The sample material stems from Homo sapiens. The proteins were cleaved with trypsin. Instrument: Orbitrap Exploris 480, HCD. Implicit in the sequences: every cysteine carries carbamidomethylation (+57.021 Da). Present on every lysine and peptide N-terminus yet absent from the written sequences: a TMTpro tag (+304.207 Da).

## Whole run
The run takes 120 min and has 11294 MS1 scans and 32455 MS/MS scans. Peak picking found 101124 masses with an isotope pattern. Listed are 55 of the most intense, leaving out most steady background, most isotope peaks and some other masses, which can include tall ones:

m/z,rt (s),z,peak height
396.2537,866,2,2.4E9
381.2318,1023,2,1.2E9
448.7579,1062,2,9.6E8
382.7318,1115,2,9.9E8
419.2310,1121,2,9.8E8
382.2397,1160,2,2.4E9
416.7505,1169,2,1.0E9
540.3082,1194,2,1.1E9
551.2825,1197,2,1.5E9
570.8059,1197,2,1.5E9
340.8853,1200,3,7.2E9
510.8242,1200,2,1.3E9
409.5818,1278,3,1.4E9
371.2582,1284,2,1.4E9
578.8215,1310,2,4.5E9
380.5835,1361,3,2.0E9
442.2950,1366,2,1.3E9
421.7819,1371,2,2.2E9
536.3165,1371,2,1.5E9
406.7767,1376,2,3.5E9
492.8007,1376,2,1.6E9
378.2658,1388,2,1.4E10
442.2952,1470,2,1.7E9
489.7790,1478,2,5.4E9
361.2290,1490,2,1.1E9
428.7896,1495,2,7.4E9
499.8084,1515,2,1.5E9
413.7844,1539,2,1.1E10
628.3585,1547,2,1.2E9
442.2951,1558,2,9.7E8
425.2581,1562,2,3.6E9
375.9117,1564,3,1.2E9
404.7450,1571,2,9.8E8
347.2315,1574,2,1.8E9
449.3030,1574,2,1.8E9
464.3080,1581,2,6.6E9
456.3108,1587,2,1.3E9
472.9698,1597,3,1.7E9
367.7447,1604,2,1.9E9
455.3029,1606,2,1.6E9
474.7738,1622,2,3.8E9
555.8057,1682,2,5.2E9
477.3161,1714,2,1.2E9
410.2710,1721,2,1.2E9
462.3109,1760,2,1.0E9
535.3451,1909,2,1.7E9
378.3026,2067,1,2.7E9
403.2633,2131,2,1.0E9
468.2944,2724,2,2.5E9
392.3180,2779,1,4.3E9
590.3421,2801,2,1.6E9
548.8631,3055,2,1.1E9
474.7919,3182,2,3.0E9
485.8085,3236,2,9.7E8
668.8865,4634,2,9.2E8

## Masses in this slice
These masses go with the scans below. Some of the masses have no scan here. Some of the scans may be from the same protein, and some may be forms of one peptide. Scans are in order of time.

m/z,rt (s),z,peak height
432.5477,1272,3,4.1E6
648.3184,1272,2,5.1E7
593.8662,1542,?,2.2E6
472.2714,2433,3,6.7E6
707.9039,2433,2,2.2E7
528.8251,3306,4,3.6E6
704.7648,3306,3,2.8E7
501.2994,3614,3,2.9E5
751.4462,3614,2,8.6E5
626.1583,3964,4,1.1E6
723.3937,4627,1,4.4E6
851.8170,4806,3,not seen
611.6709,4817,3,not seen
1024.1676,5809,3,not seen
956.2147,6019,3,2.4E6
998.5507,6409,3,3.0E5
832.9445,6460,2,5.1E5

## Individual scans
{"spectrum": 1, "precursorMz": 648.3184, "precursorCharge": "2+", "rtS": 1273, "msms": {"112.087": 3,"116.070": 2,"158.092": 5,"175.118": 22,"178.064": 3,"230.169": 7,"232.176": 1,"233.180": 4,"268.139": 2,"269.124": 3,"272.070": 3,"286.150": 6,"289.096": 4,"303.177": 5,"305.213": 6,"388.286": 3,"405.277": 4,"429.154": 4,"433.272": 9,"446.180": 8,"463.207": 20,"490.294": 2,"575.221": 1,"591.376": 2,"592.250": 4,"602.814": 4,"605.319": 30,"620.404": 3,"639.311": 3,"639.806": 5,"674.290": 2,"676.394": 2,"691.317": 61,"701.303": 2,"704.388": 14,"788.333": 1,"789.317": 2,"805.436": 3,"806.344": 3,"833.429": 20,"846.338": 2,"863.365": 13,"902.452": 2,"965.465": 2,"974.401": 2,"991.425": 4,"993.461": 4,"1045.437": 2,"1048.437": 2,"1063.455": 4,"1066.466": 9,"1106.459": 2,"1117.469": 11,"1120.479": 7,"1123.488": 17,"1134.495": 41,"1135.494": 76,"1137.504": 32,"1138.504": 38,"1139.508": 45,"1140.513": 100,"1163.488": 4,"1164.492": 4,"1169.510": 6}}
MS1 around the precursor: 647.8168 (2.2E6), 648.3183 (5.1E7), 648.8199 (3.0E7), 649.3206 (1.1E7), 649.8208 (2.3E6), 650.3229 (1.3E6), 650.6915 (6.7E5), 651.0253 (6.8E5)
Marked peaks: 175.12 is y1; 303.18 is y2; 463.21 is y3; 592.25 is y4; 691.32 is y5; 806.34 is y6; 863.37 is y7; 433.27 is b1; 490.29 is b2; 605.32 is b3; 704.39 is b4; 833.43 is b5; 993.46 is b6; 158.09 is y1-17; 286.15 is y2-17; 446.18 is y3-17; 575.22 is y4-17; 674.29 is y5-17; 788.33 is y6-18; 789.32 is y6-17; 846.34 is y7-17; 405.28 is a1; 676.39 is a4; 805.44 is a5; 965.47 is a6; 639.31 is prec-18^2+; 639.81 is prec-17^2+; 112.09 is imm(R-17); 305.21 is cleaved tag
ID: QGDVECQR 0.99
Protein: Complement component C6 (C6, P13671)

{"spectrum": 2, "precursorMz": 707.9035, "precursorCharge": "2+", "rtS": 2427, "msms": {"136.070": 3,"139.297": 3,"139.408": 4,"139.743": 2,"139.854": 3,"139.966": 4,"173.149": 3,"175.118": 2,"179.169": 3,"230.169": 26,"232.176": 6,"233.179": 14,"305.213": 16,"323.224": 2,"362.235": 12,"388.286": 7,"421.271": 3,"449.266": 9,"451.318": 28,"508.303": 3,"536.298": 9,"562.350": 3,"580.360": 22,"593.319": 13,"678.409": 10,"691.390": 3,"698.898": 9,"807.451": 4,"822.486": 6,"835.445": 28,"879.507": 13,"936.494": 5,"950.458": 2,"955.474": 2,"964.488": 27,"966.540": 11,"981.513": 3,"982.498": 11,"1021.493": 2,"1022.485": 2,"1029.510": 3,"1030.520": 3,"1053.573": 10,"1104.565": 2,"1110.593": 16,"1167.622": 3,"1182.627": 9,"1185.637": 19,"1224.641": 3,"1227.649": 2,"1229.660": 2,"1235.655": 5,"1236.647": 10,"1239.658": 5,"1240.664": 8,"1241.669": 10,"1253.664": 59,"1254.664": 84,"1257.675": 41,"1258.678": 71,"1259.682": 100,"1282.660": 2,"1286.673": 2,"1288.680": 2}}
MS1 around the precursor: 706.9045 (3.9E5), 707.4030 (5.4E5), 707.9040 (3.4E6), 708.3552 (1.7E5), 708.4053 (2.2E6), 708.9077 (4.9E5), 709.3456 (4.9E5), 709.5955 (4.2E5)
Marked peaks: 451.32 is y1; 580.36 is y2; 822.49 is y4; 879.51 is y5; 966.54 is y6; 1053.57 is y7; 362.24 is b1; 449.27 is b2; 536.30 is b3; 593.32 is b4; 835.45 is b6; 964.49 is b7; 562.35 is y2-18; 691.39 is y3-18; 421.27 is a2; 508.30 is a3; 807.45 is a6; 936.49 is a7; 698.90 is prec-18^2+; 305.21 is cleaved tag
ID: GSSGLEEK 0.99
Protein: Complement component C6 (C6, P13671)

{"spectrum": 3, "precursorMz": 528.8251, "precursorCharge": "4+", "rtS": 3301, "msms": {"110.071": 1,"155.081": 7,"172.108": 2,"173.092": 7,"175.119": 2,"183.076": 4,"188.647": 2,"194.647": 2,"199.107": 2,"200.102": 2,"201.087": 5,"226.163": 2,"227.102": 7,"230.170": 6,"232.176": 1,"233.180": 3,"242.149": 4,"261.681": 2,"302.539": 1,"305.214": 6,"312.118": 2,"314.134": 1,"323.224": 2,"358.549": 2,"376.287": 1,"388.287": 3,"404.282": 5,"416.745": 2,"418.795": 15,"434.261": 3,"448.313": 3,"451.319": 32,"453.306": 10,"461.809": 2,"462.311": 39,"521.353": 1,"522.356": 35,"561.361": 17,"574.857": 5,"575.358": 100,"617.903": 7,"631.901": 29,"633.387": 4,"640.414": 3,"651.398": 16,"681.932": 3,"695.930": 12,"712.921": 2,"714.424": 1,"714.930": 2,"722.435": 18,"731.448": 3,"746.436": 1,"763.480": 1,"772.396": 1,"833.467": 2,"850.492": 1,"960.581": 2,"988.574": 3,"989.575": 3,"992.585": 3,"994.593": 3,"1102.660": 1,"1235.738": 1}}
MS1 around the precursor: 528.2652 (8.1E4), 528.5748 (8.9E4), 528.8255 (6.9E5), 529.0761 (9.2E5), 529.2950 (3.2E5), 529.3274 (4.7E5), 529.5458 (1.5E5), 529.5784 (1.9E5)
Marked peaks: 451.32 is y1; 226.16 is y1^2+; 522.36 is y2; 261.68 is y2^2+; 651.40 is y3; 722.44 is y4; 850.49 is y5; 404.28 is b1; 418.80 is b2^2+; 462.31 is b3^2+; 575.36 is b5^2+; 631.90 is b6^2+; 695.93 is b7^2+; 731.45 is b8^2+; 633.39 is y3-18; 833.47 is y5-17; 416.75 is y5-18^2+; 453.31 is b3-18^2+; 376.29 is a1; 172.11 is int(QA-28); 173.09 is int(AE-28); 183.08 is int(AE-18); 199.11 is int(PE-28); 200.10 is int(QA); 201.09 is int(AE); 227.10 is int(PE); 242.15 is int(LQ); 314.13 is int(SPE); 746.44 is int(KSPE); 305.21 is cleaved tag
ID: VKSPELQAEAK 0.99
Protein: Apolipoprotein A-II (APOA2, P02652)

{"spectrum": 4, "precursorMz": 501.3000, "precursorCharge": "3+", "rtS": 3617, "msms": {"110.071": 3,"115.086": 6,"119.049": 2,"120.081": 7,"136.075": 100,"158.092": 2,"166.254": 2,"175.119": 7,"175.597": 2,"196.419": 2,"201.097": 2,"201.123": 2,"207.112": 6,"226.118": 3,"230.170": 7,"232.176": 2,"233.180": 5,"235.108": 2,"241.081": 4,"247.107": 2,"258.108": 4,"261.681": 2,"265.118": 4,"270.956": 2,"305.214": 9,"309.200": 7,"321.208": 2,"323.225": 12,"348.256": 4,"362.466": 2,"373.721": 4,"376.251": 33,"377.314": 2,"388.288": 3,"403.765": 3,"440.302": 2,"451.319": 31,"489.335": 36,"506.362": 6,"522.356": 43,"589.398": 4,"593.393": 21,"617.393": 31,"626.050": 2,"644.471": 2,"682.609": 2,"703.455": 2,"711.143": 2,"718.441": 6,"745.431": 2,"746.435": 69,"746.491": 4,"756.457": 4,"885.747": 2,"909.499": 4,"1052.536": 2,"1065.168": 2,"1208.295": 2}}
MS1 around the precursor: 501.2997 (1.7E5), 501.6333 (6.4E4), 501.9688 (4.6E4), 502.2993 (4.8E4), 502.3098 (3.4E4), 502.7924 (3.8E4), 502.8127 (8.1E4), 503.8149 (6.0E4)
Marked peaks: 451.32 is y1; 522.36 is y2; 261.68 is y2^2+; 593.39 is y3; 756.46 is y4; 376.25 is b1; 489.34 is b2; 617.39 is b3; 746.44 is b4; 909.50 is b5; 348.26 is a1; 589.40 is a3; 718.44 is a4; 207.11 is int(YA-28); 235.11 is int(YA); 258.11 is int(QE); 136.08 is imm(Y); 305.21 is cleaved tag
ID: ALQEYAAK 0.99
Protein: Complement component C6 (C6, P13671)

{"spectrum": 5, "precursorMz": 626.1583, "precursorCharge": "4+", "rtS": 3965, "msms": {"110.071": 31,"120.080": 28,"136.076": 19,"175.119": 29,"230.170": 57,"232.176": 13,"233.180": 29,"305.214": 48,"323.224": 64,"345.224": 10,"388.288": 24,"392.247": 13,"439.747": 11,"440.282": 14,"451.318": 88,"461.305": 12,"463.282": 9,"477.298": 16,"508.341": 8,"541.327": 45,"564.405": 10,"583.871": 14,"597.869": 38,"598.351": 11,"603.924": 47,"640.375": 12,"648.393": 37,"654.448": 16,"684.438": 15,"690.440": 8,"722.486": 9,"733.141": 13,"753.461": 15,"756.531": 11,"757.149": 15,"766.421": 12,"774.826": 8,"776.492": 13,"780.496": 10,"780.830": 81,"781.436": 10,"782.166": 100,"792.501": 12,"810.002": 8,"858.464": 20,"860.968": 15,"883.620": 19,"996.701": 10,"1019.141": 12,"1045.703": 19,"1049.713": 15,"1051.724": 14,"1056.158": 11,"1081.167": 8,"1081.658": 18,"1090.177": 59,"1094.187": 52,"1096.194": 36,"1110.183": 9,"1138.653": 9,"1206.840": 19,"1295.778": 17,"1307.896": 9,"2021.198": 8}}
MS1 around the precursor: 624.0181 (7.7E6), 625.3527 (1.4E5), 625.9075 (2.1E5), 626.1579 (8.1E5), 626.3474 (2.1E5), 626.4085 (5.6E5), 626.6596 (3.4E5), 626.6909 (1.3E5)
Marked peaks: 451.32 is y1; 883.62 is y2; 996.70 is y3; 1206.84 is y5; 603.92 is y5^2+; 1307.90 is y6; 654.45 is y6^2+; 392.25 is b1; 477.30 is b3^2+; 541.33 is b4^2+; 597.87 is b5^2+; 1295.78 is b6; 648.39 is b6^2+; 753.46 is b8^2+; 810.00 is b9^2+; 684.44 is b10^3+; 756.53 is int(PLIK); 305.21 is cleaved tag
ID: SKEQLTPLIKK 0.99
Protein: Apolipoprotein A-II (APOA2, P02652)

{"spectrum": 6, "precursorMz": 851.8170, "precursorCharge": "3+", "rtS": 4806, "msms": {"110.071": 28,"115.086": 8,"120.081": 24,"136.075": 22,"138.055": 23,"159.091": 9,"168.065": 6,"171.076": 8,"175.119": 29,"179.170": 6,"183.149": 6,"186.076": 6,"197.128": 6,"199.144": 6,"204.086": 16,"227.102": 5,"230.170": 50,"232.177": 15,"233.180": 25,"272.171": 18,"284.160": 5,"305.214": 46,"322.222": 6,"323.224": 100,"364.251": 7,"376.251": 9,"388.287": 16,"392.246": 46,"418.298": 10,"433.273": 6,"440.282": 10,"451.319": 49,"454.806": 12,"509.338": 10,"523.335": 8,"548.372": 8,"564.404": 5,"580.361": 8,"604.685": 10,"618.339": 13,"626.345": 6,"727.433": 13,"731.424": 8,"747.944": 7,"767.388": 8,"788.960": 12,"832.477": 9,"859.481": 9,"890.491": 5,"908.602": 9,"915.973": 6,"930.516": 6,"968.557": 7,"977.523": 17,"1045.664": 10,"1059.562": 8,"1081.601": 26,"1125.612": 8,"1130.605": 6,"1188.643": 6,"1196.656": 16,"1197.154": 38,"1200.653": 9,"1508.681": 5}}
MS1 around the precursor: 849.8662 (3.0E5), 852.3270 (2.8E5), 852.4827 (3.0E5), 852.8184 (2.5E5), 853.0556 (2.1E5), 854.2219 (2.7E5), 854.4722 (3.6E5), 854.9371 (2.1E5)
Marked peaks: none
ID: unknown

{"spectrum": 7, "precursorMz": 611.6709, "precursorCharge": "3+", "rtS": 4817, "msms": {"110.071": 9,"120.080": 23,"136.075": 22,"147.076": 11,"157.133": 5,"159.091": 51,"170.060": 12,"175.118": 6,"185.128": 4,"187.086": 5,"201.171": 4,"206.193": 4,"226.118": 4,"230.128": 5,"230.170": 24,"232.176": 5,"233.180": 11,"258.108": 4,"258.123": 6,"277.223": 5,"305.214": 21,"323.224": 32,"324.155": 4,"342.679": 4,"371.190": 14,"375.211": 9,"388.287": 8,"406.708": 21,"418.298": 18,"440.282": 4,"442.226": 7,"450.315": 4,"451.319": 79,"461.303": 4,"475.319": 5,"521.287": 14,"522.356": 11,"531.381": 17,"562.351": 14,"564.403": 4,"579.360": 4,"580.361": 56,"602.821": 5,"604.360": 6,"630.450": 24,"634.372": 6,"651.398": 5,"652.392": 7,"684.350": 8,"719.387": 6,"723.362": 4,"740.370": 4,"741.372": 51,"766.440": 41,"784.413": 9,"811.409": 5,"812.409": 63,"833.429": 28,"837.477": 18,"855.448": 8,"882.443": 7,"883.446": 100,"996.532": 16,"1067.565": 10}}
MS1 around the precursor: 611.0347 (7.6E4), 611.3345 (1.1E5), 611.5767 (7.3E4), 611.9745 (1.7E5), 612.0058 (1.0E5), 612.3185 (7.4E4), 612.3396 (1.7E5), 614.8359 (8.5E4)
Marked peaks: 451.32 is y1; 580.36 is y2; 766.44 is y3; 837.48 is y4; 521.29 is b2; 684.35 is b3; 741.37 is b4; 812.41 is b5; 883.45 is b6; 996.53 is b7; 1067.57 is b8; 562.35 is y2-18; 375.21 is y3-17^2+; 723.36 is b4-18; 784.41 is a5; 855.45 is a6; 157.13 is int(AL-28); 185.13 is int(AL); 230.13 is int(AW-28); 258.12 is int(AW); 136.08 is imm(Y); 159.09 is imm(W); 305.21 is cleaved tag
ID: SEYGAALAWEK 0.99
Protein: Complement component C6 (C6, P13671)

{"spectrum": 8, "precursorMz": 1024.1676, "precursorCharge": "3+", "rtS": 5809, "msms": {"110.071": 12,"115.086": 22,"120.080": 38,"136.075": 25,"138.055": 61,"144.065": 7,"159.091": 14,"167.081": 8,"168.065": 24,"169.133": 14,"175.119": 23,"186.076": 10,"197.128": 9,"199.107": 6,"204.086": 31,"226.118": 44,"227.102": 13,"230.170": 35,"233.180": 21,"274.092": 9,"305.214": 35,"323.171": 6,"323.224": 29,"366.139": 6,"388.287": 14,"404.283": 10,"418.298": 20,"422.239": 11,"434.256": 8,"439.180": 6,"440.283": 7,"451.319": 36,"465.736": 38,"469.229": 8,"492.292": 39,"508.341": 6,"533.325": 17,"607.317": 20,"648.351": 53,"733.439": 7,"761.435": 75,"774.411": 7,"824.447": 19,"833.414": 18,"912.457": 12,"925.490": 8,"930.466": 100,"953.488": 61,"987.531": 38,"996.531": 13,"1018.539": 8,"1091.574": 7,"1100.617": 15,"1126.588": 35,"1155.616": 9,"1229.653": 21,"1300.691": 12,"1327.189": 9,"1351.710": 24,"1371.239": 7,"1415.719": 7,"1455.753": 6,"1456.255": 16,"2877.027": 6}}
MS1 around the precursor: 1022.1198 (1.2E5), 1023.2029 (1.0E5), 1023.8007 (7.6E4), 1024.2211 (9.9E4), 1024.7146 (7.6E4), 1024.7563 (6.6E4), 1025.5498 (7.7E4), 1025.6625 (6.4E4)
Marked peaks: 175.12 is y1; 492.29 is y4; 607.32 is y5; 833.41 is y7; 930.47 is y8; 465.74 is y8^2+; 1126.59 is y10; 434.26 is b1; 533.33 is b2; 648.35 is b3; 761.44 is b4; 987.53 is b6; 1100.62 is b7; 1229.65 is b8; 1300.69 is b9; 1415.72 is b10; 912.46 is y8-18; 733.44 is a4; 169.13 is int(PV-28); 197.13 is int(PV); 199.11 is int(PE-28); 226.12 is int(PQ); 227.10 is int(PE); 323.17 is int(PQP); 422.24 is int(PQPV); 439.18 is int(PPEN[Deamidated]); 469.23 is int(PEIE); 120.08 is imm(F); 305.21 is cleaved tag
ID: EVDLPEIEADSGCPQPVPPEN[Deamidated]GFIR 0.99
Protein: Complement component C6 (C6, P13671)

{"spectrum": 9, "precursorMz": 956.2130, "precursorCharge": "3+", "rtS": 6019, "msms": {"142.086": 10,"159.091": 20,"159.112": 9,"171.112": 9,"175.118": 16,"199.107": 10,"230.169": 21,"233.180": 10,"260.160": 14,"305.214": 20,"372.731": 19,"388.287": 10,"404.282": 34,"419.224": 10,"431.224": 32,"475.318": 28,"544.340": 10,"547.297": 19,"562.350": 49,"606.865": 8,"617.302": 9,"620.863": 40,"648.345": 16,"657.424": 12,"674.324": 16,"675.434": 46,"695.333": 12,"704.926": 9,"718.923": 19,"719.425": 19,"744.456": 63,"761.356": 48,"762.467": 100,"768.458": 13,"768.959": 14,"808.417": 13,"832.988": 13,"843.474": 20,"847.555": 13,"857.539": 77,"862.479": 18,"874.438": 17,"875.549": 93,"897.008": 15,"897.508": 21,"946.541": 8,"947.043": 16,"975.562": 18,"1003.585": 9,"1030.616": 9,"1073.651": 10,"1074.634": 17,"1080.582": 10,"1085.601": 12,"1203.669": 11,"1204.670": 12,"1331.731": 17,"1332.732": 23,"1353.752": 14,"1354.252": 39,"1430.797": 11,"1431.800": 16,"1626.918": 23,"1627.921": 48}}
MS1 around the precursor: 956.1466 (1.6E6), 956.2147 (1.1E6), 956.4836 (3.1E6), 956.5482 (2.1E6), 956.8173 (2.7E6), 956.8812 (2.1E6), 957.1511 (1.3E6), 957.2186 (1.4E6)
Marked peaks: 175.12 is y1; 547.30 is y4; 648.35 is y5; 862.48 is y7; 975.56 is y8; 1074.63 is y9; 1203.67 is y10; 1331.73 is y11; 1430.80 is y12; 1626.92 is y14; 695.33 is b3; 808.42 is b4; 620.86 is b5^2+; 718.92 is b7^2+; 768.46 is b8^2+; 897.01 is b10^2+; 946.54 is b11^2+; 305.21 is cleaved tag; 719.43 is b7^2+ isotope; 768.96 is b8^2+ isotope; 897.51 is b10^2+ isotope; 947.04 is b11^2+ isotope; 1204.67 is y10 isotope; 1332.73 is y11 isotope; 1431.80 is y12 isotope
ID: TECIKPVVQEVLTITPFQR 0.99
Protein: Complement component C6 (C6, P13671)

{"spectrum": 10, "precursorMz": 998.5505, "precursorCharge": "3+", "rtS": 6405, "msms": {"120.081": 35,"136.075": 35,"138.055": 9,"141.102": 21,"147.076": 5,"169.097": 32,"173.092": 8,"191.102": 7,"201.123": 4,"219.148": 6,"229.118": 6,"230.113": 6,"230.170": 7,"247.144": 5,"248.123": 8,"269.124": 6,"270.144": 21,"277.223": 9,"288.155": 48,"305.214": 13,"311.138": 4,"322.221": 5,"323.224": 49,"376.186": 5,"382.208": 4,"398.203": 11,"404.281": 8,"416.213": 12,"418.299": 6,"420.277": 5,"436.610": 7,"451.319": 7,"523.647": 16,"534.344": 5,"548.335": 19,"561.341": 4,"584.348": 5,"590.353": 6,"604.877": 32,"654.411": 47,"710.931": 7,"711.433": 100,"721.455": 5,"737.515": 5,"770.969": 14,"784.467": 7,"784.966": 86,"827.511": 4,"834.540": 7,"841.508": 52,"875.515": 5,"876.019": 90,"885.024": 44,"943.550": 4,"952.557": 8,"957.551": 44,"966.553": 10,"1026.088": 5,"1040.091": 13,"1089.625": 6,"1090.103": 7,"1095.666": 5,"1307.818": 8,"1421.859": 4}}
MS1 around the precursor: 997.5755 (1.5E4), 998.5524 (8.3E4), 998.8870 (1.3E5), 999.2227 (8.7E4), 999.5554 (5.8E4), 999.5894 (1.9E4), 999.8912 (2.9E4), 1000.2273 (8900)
Marked peaks: 191.10 is y2; 288.16 is y3; 416.21 is y4; 737.52 is b1; 1095.67 is b5; 548.34 is b5^2+; 604.88 is b6^2+; 1307.82 is b7; 654.41 is b7^2+; 1421.86 is b8; 711.43 is b8^2+; 784.97 is b9^2+; 841.51 is b10^2+; 885.02 is b11^2+; 966.55 is b12^2+; 1040.09 is b13^2+; 1089.63 is b14^2+; 173.09 is y2-18; 270.14 is y3-18; 398.20 is y4-18; 876.02 is b11-18^2+; 957.55 is b12-18^2+; 141.10 is int(PA-28); 169.10 is int(PA); 201.12 is int(LS); 219.15 is int(FV-28); 229.12 is int(VE); 230.11 is int(TQ); 247.14 is int(FV); 311.14 is int(YF); 376.19 is int(FVE); 120.08 is imm(F); 136.08 is imm(Y); 305.21 is cleaved tag
ID: KAGTELVNFLSYFVELGTQPAT 0.99
Protein: Apolipoprotein A-II (APOA2, P02652)

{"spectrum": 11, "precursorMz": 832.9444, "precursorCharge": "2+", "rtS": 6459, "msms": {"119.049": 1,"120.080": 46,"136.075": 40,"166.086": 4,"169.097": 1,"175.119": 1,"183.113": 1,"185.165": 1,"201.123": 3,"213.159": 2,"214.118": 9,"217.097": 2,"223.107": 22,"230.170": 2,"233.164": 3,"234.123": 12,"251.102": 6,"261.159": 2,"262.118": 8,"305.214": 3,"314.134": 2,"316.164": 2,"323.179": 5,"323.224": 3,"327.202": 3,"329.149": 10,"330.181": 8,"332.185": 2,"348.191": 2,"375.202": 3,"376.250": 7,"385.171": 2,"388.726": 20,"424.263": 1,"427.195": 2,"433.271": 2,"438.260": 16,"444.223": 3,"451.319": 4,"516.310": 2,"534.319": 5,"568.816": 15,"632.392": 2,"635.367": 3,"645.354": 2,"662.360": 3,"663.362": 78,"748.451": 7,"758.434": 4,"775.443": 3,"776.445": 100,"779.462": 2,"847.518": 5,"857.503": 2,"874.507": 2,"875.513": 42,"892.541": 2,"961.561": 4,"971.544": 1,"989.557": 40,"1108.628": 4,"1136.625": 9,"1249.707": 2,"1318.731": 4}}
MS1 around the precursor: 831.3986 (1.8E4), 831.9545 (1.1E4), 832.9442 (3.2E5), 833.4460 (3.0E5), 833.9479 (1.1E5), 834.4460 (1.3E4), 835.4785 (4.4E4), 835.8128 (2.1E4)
Marked peaks: 166.09 is y1; 329.15 is y2; 376.25 is b1; 433.27 is b2; 534.32 is b3; 663.36 is b4; 776.45 is b5; 875.51 is b6; 989.56 is b7; 1136.63 is b8; 1249.71 is b9; 516.31 is b3-18; 645.35 is b4-18; 758.43 is b5-18; 857.50 is b6-18; 971.54 is b7-18; 1318.73 is b10-18; 635.37 is a4; 748.45 is a5; 847.52 is a6; 961.56 is a7; 1108.63 is a8; 183.11 is int(LS-18); 185.17 is int(LV-28); 201.12 is int(LS); 213.16 is int(LV); 214.12 is int(VN); 223.11 is int(SY-28); 233.16 is int(FL-28); 234.12 is int(NF-28); 251.10 is int(SY); 261.16 is int(FL); 262.12 is int(NF); 327.20 is int(LVN); 330.18 is int(FLS-18); 348.19 is int(FLS); 375.20 is int(NFL); 120.08 is imm(F); 136.08 is imm(Y); 305.21 is cleaved tag
ID: AGTELVNFLSYF 0.99
Protein: Apolipoprotein A-II (APOA2, P02652)

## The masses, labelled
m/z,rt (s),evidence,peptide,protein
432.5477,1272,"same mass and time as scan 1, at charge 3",QGDVECQR,C6
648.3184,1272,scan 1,QGDVECQR,C6
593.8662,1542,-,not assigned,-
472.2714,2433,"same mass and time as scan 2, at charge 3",GSSGLEEK,C6
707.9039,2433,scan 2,GSSGLEEK,C6
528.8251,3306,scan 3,VKSPELQAEAK,APOA2
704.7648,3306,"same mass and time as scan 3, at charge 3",VKSPELQAEAK,APOA2
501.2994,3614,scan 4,ALQEYAAK,C6
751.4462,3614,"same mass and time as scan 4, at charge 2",ALQEYAAK,C6
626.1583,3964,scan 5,SKEQLTPLIKK,APOA2
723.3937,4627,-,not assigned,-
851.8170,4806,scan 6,not assigned,-
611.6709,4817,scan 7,SEYGAALAWEK,C6
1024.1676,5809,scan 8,EVDLPEIEADSGCPQPVPPEN[Deamidated]GFIR,C6
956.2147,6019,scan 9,TECIKPVVQEVLTITPFQR,C6
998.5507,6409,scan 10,KAGTELVNFLSYFVELGTQPAT,APOA2
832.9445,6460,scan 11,AGTELVNFLSYF,APOA2

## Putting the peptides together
- Scans 1, 2, 4, 7, 8 and 9: 6 peptides of Complement component C6 (C6, P13671). These scans cover residues 449-467, 510-517, 632-656 and 694-720 of its 934 residues.
- Scans 3, 5, 10 and 11: 4 peptides of Apolipoprotein A-II (APOA2, P02652). These scans cover residues 52-62 and 68-99 of its 100 residues.